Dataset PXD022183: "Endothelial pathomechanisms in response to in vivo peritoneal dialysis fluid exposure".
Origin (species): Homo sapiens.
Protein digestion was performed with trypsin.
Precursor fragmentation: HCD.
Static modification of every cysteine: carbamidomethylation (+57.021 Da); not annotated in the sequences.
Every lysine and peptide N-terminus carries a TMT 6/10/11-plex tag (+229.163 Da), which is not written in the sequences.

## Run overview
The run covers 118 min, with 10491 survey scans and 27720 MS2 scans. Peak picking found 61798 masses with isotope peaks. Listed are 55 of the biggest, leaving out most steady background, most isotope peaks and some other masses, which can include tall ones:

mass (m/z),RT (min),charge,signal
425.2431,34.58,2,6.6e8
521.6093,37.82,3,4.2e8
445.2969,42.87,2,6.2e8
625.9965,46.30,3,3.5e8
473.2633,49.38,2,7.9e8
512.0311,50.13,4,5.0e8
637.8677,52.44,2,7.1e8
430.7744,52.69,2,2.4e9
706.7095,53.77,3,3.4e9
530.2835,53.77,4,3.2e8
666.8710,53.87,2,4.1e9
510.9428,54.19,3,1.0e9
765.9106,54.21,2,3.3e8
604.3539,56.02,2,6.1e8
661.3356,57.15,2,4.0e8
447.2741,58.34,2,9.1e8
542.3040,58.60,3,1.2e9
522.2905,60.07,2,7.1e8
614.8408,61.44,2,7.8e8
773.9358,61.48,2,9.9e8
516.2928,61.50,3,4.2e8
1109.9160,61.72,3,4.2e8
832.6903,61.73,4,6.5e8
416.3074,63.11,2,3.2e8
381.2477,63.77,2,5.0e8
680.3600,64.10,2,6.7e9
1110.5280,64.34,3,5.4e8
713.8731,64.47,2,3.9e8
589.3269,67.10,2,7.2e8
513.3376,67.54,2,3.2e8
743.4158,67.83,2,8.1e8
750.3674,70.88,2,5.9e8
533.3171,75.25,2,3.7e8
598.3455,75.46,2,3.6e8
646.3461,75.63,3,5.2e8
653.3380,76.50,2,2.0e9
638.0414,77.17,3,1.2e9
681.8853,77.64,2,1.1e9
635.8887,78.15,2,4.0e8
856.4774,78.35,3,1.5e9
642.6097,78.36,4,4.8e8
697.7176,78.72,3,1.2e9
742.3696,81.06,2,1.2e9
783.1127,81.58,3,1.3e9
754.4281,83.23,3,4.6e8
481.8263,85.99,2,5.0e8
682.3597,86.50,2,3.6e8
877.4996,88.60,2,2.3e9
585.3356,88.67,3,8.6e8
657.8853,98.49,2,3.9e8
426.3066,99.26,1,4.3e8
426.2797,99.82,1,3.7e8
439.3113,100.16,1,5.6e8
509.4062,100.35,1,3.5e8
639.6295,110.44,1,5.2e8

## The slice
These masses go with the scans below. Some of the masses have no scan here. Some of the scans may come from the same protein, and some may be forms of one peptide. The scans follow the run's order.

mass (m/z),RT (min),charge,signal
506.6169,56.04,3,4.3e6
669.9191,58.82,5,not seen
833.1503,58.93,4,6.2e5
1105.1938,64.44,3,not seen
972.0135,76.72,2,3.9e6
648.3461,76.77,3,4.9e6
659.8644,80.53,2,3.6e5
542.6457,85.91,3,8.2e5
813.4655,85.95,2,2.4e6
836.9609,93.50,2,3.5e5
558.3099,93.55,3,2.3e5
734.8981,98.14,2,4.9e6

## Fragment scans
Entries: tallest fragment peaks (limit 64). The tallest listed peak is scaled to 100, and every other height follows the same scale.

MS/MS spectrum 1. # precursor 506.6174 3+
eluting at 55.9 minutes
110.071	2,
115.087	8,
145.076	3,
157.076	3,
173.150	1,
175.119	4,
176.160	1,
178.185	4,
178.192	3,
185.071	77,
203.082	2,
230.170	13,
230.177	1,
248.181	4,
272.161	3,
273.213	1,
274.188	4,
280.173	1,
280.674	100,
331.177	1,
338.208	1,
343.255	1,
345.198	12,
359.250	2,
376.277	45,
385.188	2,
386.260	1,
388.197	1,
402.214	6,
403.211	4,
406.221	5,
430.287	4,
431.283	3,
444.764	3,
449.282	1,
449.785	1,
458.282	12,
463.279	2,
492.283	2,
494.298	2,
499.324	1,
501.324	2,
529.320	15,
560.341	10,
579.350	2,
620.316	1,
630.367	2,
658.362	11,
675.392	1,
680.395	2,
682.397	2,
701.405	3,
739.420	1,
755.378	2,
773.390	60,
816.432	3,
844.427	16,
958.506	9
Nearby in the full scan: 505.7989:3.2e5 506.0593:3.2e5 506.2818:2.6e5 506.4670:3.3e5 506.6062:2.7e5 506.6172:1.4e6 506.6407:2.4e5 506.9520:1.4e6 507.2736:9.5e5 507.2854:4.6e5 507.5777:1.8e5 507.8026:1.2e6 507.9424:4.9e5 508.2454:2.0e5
What each peak is: no assignments
Suggested sequence: unknown

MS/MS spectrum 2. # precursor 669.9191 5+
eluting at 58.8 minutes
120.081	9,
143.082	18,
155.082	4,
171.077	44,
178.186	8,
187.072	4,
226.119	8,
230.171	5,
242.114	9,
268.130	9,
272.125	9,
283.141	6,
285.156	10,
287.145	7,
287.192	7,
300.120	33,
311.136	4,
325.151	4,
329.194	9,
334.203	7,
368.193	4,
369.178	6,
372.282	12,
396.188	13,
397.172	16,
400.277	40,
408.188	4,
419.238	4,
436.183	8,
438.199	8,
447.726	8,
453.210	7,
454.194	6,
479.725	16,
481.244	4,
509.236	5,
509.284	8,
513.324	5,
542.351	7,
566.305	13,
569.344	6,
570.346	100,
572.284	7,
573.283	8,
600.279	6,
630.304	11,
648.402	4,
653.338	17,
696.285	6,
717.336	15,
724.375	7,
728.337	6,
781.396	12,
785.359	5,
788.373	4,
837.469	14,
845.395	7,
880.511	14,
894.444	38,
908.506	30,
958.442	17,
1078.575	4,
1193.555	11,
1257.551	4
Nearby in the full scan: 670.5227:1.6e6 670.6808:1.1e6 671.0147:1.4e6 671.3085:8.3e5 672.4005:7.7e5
What each peak is: 329.194 y3, 573.283 y5, 287.145 y5^2, 630.304 y6, 717.336 y7, 788.373 y8, 845.395 y9, 958.442 y10, 479.725 y10^2, 1257.551 y13, 287.192 b1, 400.277 b2, 513.324 b3, 570.346 b4, 837.469 b7, 908.506 b8, 1078.575 b10, 509.284 y5-CH4SO, 566.305 y6-CH4SO, 653.338 y7-CH4SO, 724.375 y8-CH4SO, 781.396 y9-CH4SO, 894.444 y10-CH4SO, 447.726 y10-CH4SO^2, 1193.555 y13-CH4SO, 372.282 a2, 542.351 a4, 880.511 a8, 143.082 internal P[Oxidation]G-CO, 155.082 internal GP, 171.077 internal P[Oxidation]G, 187.072 internal GE, 226.119 internal PQ, 242.114 internal P[Oxidation]GA, 268.130 internal P[Oxidation]GP, 283.141 internal GPQ, 300.120 internal P[Oxidation]GE, 325.151 internal GPP[Oxidation]G, 396.188 internal P[Oxidation]GPQ, 397.172 internal PP[Oxidation]GE, 438.199 internal P[Oxidation]GPP[Oxidation]G, 453.210 internal P[Oxidation]GPQG, 509.236 internal P[Oxidation]GPP[Oxidation]GA, 600.279 internal P[Oxidation]GPQGF, 120.081 imm. F, 230.171 cleaved tag
Suggested sequence: GLP[Oxidation]GPP[Oxidation]GAP[Oxidation]GPQGFQGPP[Oxidation]GEP[Oxidation]GEP[Oxidation]GASGPM[Oxidation]GPR
Certainty: 35%
Could also be: anything else 65%
From: Collagen alpha-1(I) chain (COL1A1, P02452), if the peptide is right

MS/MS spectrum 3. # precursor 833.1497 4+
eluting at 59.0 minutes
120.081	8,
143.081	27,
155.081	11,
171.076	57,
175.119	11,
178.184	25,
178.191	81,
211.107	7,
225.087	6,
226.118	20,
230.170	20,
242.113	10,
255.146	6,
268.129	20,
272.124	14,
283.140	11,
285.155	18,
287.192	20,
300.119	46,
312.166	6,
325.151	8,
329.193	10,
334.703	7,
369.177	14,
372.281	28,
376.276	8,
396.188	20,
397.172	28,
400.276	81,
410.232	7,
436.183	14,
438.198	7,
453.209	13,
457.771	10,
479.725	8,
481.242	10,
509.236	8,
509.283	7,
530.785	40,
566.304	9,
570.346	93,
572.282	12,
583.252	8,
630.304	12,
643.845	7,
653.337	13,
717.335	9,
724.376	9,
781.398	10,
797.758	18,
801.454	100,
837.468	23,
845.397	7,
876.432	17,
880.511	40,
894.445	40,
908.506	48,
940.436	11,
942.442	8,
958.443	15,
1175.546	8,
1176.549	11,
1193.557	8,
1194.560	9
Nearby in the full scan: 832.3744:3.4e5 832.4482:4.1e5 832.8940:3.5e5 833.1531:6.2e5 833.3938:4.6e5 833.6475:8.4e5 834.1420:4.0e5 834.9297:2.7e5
What each peak is: 175.119 y1, 329.193 y3, 630.304 y6, 717.335 y7, 845.397 y9, 958.443 y10, 479.725 y10^2, 287.192 b1, 400.276 b2, 570.346 b4, 837.468 b7, 908.506 b8, 255.146 y2-NH3, 312.166 y3-NH3, 509.283 y5-CH4SO, 566.304 y6-CH4SO, 653.337 y7-CH4SO, 724.376 y8-CH4SO, 781.398 y9-CH4SO, 894.445 y10-CH4SO, 940.436 y10-H2O, 372.281 a2, 880.511 a8, 226.118 internal PGA, 242.113 internal GAP[Oxidation], 268.129 internal GP[Oxidation]P, 283.140 internal GPQ, 300.119 internal P[Oxidation]GE, 325.151 internal GP[Oxidation]PG, 396.188 internal P[Oxidation]GPQ, 397.172 internal PP[Oxidation]GE, 438.198 internal P[Oxidation]GP[Oxidation]PG, 453.209 internal P[Oxidation]GPQG, 509.236 internal P[Oxidation]GP[Oxidation]PGA, 120.081 imm. F, 230.170 cleaved tag
Suggested sequence: GLP[Oxidation]GP[Oxidation]PGAP[Oxidation]GPQGFQGPP[Oxidation]GEPGEP[Oxidation]GASGPM[Oxidation]GPR
Certainty: 10%
Could also be: GLP[Oxidation]GP[Oxidation]PGAP[Oxidation]GPQGFQGPPGEP[Oxidation]GEP[Oxidation]GASGPM[Oxidation]GPR 10%; GLP[Oxidation]GPP[Oxidation]GAP[Oxidation]GP[Oxidation]QGFQGPPGEPGEP[Oxidation]GASGPM[Oxidation]GPR 10%; anything else 70%
From: Collagen alpha-1(I) chain (COL1A1, P02452), if the peptide is right

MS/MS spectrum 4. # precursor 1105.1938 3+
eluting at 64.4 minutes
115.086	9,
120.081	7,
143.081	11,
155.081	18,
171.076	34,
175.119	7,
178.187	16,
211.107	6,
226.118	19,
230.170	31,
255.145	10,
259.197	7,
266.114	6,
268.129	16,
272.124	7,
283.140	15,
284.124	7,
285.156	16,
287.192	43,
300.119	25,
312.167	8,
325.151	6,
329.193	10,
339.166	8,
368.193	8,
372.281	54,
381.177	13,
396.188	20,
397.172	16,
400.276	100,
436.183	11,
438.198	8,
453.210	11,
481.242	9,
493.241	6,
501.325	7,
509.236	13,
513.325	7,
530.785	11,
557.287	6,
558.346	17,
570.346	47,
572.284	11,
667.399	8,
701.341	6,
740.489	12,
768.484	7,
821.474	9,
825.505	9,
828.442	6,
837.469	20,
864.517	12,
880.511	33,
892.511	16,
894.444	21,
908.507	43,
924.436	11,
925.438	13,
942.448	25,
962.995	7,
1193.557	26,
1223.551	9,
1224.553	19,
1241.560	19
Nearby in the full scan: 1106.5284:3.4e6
What each peak is: 175.119 y1, 329.193 y3, 557.287 y5, 701.341 y7, 942.448 y10, 1241.560 y13, 287.192 b1, 400.276 b2, 513.325 b3, 570.346 b4, 667.399 b5, 837.469 b7, 908.507 b8, 255.145 y2-NH3, 312.167 y3-NH3, 924.436 y10-H2O, 1223.551 y13-H2O, 259.197 a1, 372.281 a2, 880.511 a8, 143.081 internal P[Oxidation]G-CO, 155.081 internal GP, 171.076 internal P[Oxidation]G, 211.107 internal PP[Oxidation], 226.118 internal PQ, 266.114 internal PGE-H2O, 268.129 internal P[Oxidation]GP, 283.140 internal GPQ, 284.124 internal PGE, 300.119 internal GEP[Oxidation], 325.151 internal GPP[Oxidation]G, 339.166 internal PP[Oxidation]GA, 381.177 internal P[Oxidation]GPP[Oxidation], 396.188 internal P[Oxidation]GPQ, 397.172 internal PGEP[Oxidation], 438.198 internal P[Oxidation]GPP[Oxidation]G, 453.210 internal P[Oxidation]GPQG, 509.236 internal P[Oxidation]GPP[Oxidation]GA, 120.081 imm. F, 230.170 cleaved tag
Suggested sequence: GLP[Oxidation]GPP[Oxidation]GAP[Oxidation]GPQGFQGPPGEP[Oxidation]GEP[Oxidation]GASGPMGPR
Certainty: 20%
Could also be: GLP[Oxidation]GPP[Oxidation]GAPGPQGFQGPP[Oxidation]GEP[Oxidation]GEP[Oxidation]GASGPMGPR 15%; anything else 65%
From: Collagen alpha-1(I) chain (COL1A1, P02452), if the peptide is right

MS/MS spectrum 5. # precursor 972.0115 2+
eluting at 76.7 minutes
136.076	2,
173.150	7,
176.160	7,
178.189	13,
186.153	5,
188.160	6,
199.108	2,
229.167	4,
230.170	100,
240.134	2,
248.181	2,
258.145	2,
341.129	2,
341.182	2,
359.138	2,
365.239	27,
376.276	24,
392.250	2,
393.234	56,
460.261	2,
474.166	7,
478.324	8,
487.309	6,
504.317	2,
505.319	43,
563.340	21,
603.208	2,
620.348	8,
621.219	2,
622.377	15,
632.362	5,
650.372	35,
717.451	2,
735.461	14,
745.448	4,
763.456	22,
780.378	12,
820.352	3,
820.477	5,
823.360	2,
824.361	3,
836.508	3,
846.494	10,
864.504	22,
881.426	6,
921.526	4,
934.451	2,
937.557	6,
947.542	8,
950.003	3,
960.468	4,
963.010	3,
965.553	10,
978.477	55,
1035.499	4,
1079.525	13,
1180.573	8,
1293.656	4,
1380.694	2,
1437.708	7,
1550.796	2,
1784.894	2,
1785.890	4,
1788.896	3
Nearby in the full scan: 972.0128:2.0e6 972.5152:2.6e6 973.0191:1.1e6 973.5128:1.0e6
What each peak is: 376.276 y1, 505.319 y2, 620.348 y3, 780.378 y4, 881.426 y5, 978.477 y6, 1079.525 y7, 1180.573 y8, 1293.656 y9, 1380.694 y10, 1437.708 y11, 1550.796 y12, 393.234 b1, 563.340 b3, 650.372 b4, 763.456 b5, 864.504 b6, 965.553 b7, 487.309 y2-H2O, 960.468 y6-H2O, 632.362 b4-H2O, 745.448 b5-H2O, 846.494 b6-H2O, 947.542 b7-H2O, 365.239 a1, 478.324 a2, 622.377 a4, 735.461 a5, 836.508 a6, 937.557 a7, 963.010 parent-H2O^2, 199.108 internal TP, 240.134 internal LGS-H2O, 258.145 internal LGS, 341.129 internal PTC-H2O, 359.138 internal PTC, 474.166 internal PTCD, 603.208 internal PTCDE, 136.076 imm. Y, 230.170 cleaved tag
Suggested sequence: YLGSLTTPTCDEK
Certainty: 99%
Could also be: nothing close
From: Carbonic anhydrase 4 (CA4, P22748)

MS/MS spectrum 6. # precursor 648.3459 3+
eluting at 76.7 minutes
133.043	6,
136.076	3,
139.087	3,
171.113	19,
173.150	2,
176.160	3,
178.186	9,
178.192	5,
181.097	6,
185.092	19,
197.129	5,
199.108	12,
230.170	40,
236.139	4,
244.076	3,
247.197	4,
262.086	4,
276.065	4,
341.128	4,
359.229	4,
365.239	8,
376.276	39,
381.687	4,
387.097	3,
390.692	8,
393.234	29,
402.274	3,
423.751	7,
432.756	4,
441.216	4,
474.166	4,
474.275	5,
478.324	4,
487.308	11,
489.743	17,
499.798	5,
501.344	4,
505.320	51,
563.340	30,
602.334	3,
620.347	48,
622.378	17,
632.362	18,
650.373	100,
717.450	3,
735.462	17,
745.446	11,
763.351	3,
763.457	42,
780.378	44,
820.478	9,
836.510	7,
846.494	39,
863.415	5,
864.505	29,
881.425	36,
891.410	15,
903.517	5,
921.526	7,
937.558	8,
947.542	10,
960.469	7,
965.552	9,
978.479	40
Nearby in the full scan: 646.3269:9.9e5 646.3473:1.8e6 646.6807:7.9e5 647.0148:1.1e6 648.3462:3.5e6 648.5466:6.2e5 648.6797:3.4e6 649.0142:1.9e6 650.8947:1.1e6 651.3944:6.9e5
Same neutral mass as scan 5, in a different charge state and at about the same time. Recurring here: that scan's b6, b7, y1, y2, y3, y4, y5 and y6.
What each peak is: 376.276 y1, 505.320 y2, 620.347 y3, 780.378 y4, 390.692 y4^2, 881.425 y5, 441.216 y5^2, 978.479 y6, 489.743 y6^2, 393.234 b1, 563.340 b3, 650.373 b4, 763.457 b5, 864.505 b6, 965.552 b7, 487.308 y2-H2O, 602.334 y3-H2O, 763.351 y4-NH3, 381.687 y4-H2O^2, 863.415 y5-H2O, 960.469 y6-H2O, 632.362 b4-H2O, 745.446 b5-H2O, 846.494 b6-H2O, 947.542 b7-H2O, 365.239 a1, 478.324 a2, 622.378 a4, 735.462 a5, 836.510 a6, 937.558 a7, 171.113 internal LG, 181.097 internal TP-H2O, 199.108 internal TP, 244.076 internal TC-H2O, 262.086 internal TC, 276.065 internal CD, 474.166 internal PTCD, 133.043 imm. C(cam), 136.076 imm. Y, 230.170 cleaved tag
Suggested sequence: YLGSLTTPTCDEK
Certainty: 99%
Could also be: nothing close
From: Carbonic anhydrase 4 (CA4, P22748)

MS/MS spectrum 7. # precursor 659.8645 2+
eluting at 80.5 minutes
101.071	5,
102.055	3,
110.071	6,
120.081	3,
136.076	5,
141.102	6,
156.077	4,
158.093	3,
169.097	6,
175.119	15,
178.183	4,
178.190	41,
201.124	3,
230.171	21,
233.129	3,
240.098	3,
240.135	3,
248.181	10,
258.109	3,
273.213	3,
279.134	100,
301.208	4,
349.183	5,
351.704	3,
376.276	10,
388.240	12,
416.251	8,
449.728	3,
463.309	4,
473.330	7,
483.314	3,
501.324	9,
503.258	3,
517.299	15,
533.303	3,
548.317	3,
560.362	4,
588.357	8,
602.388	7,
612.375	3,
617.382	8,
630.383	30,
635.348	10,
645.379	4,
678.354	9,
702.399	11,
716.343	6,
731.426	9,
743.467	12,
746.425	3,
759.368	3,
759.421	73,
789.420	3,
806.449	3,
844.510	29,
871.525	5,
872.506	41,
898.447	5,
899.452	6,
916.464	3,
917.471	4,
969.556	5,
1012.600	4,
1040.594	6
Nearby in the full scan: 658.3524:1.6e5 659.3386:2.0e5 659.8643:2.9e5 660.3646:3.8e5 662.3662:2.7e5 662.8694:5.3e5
What each peak is: 279.134 y2, 301.208 b1, 388.240 b2, 501.324 b3, 588.357 b4, 645.379 b5, 702.399 b6, 759.421 b7, 872.506 b8, 969.556 b9, 1040.594 b10, 483.314 b3-H2O, 273.213 a1, 473.330 a3, 560.362 a4, 617.382 a5, 731.426 a7, 844.510 a8, 1012.600 a10, 141.102 internal PA-CO, 169.097 internal PA, 201.124 internal SI, 136.076 imm. Y, 230.171 cleaved tag
Suggested sequence: ASISGGGLPAPY
Certainty: 99%
Could also be: nothing close
From: Carbonic anhydrase 4 (CA4, P22748)

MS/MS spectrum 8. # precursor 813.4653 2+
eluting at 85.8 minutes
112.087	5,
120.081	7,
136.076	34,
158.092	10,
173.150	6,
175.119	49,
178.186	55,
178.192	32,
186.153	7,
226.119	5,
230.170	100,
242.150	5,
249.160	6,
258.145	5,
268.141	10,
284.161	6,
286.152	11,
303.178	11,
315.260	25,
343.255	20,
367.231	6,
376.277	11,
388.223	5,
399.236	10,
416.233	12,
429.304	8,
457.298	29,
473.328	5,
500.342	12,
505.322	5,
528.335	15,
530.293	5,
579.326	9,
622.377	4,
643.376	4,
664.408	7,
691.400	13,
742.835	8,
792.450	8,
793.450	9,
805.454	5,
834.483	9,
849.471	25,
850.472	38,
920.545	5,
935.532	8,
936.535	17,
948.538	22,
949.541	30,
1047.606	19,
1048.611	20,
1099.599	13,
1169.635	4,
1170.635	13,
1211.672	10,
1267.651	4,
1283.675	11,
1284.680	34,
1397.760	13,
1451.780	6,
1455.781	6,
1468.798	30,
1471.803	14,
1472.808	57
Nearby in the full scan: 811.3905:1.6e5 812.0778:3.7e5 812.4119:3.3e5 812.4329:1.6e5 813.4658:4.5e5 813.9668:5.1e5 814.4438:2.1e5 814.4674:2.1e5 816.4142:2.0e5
What each peak is: 175.119 y1, 303.178 y2, 579.326 y4, 834.483 y7, 935.532 y8, 1169.635 y10, 1283.675 y11, 343.255 b1, 457.298 b2, 528.335 b3, 691.400 b4, 792.450 b5, 849.471 b6, 948.538 b7, 1047.606 b8, 158.092 y1-NH3, 286.152 y2-NH3, 399.236 y3-NH3, 315.260 a1, 429.304 a2, 500.342 a3, 920.545 a7, 258.145 internal TGV, 112.087 imm. R-NH3, 136.076 imm. Y, 230.170 cleaved tag, 1048.611 b8 isotope
Suggested sequence: LNAYTGVVYLQR
Certainty: 99%
Could also be: nothing close
From: Fibulin-2 (FBLN2, P98095)

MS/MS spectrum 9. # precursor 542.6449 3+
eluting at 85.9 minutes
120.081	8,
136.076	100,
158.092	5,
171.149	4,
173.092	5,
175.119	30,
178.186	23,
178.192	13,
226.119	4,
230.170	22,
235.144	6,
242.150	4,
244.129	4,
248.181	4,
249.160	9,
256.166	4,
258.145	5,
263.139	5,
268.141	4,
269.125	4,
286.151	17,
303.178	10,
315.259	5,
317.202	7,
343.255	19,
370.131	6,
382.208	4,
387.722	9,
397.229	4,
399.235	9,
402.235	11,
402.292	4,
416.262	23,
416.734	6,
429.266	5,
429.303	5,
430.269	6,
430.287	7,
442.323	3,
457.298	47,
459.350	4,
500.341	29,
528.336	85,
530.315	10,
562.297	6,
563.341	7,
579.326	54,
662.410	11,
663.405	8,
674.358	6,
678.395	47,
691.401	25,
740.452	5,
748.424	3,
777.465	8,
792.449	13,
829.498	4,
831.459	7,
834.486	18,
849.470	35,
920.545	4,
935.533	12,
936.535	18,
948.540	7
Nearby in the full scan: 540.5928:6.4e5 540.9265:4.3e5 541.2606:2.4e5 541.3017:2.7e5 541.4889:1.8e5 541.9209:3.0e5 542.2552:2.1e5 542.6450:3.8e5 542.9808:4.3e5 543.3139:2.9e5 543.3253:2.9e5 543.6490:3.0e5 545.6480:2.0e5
The same neutral mass as scan 8, in a different charge state and at about the same time. The peaks in common include scan 8's b5, b6, b7, y1, y2, y4, y7 and y8.
What each peak is: 175.119 y1, 303.178 y2, 416.262 y3, 579.326 y4, 678.395 y5, 777.465 y6, 834.486 y7, 935.533 y8, 343.255 b1, 457.298 b2, 528.336 b3, 691.401 b4, 792.449 b5, 849.470 b6, 948.540 b7, 158.092 y1-NH3, 286.151 y2-NH3, 399.235 y3-NH3, 562.297 y4-NH3, 831.459 b6-H2O, 315.259 a1, 429.303 a2, 500.341 a3, 663.405 a4, 920.545 a7, 235.144 internal VY-CO, 242.150 internal LQ, 256.166 internal GVV, 258.145 internal TGV, 263.139 internal VY, 136.076 imm. Y, 230.170 cleaved tag
Suggested sequence: LNAYTGVVYLQR
Certainty: 99%
Could also be: nothing close
From: Fibulin-2 (FBLN2, P98095)

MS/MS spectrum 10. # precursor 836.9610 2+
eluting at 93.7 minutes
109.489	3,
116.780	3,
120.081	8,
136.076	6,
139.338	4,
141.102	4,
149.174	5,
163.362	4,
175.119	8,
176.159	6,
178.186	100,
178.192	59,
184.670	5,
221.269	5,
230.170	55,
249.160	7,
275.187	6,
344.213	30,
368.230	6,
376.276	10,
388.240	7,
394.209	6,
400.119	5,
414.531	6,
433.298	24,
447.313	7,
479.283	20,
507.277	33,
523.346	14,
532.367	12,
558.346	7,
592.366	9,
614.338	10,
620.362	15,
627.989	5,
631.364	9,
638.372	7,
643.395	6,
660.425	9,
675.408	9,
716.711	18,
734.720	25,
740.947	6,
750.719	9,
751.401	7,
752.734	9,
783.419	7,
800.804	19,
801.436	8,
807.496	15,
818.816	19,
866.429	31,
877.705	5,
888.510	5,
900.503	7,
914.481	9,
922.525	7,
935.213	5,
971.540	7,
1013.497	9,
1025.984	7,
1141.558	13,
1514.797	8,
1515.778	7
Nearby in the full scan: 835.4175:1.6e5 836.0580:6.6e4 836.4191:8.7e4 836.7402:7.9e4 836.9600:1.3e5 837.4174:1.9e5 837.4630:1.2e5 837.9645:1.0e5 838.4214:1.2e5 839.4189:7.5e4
What each peak is: 376.276 y1, 433.298 y2, 532.367 y3, 660.425 y4, 807.496 y5, 922.525 y6, 344.213 b1, 507.277 b2, 620.362 b3, 751.401 b4, 866.429 b5, 1013.497 b6, 1141.558 b7, 643.395 y4-NH3, 479.283 a2, 592.366 a3, 120.081 imm. F, 136.076 imm. Y, 230.170 cleaved tag
Suggested sequence: NYIMDFQVGK
Certainty: 99%
Could also be: nothing close
From: Retinol-binding protein 1 (RBP1, P09455)

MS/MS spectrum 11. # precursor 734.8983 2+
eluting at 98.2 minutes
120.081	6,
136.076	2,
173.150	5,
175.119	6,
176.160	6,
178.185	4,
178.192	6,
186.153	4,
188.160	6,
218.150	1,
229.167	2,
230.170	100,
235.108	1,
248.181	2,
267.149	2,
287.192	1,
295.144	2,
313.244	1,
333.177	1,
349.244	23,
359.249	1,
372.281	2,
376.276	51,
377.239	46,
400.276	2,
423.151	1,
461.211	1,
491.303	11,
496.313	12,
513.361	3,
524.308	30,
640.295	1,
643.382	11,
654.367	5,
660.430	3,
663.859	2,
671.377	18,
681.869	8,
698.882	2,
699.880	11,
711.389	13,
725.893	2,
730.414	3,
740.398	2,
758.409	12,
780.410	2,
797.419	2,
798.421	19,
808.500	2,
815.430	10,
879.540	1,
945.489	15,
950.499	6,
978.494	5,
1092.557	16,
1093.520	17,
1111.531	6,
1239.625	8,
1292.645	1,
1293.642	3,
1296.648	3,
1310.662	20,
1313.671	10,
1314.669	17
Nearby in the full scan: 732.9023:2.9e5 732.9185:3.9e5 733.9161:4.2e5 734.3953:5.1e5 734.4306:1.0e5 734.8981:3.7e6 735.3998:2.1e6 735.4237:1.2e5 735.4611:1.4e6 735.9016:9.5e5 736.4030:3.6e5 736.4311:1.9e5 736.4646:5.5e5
What each peak is: 376.276 y1, 491.303 y2, 654.367 y3, 711.389 y4, 798.421 y5, 945.489 y6, 1092.557 y7, 377.239 b1, 524.308 b2, 671.377 b3, 758.409 b4, 815.430 b5, 978.494 b6, 1093.520 b7, 359.249 y1-NH3, 780.410 y5-H2O, 740.398 b4-H2O, 797.419 b5-H2O, 349.244 a1, 496.313 a2, 643.382 a3, 730.414 a4, 950.499 a6, 725.893 parent-H2O^2, 235.108 internal FS, 267.149 internal FF-CO, 295.144 internal FF, 423.151 internal SGYD, 120.081 imm. F, 136.076 imm. Y, 230.170 cleaved tag
Suggested sequence: FFFSGYDK
Certainty: 99%
Could also be: nothing close
From: Carbonic anhydrase 4 (CA4, P22748)

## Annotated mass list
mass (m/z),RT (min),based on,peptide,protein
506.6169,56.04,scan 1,unknown,-
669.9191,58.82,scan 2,GLP[Oxidation]GPP[Oxidation]GAP[Oxidation]GPQGFQGPP[Oxidation]GEP[Oxidation]GEP[Oxidation]GASGPM[Oxidation]GPR (only a guess),"COL1A1, if the peptide is right"
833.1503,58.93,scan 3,GLP[Oxidation]GP[Oxidation]PGAP[Oxidation]GPQGFQGPP[Oxidation]GEPGEP[Oxidation]GASGPM[Oxidation]GPR (only a guess),"COL1A1, if the peptide is right"
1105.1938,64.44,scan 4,GLP[Oxidation]GPP[Oxidation]GAP[Oxidation]GPQGFQGPPGEP[Oxidation]GEP[Oxidation]GASGPMGPR (only a guess),"COL1A1, if the peptide is right"
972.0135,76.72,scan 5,YLGSLTTPTCDEK,CA4
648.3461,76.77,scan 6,YLGSLTTPTCDEK,CA4
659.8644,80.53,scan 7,ASISGGGLPAPY,CA4
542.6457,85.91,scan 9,LNAYTGVVYLQR,FBLN2
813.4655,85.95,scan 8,LNAYTGVVYLQR,FBLN2
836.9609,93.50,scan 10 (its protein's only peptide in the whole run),NYIMDFQVGK,RBP1 (rests on one peptide)
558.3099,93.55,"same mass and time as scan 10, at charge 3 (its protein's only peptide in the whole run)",NYIMDFQVGK,RBP1 (rests on one peptide)
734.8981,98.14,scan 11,FFFSGYDK,CA4

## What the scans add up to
- Scans 5, 6, 7 and 11: 3 peptides of Carbonic anhydrase 4 (CA4, P22748). These scans cover residues 70-77, 98-109 and 220-232 of its 312 residues.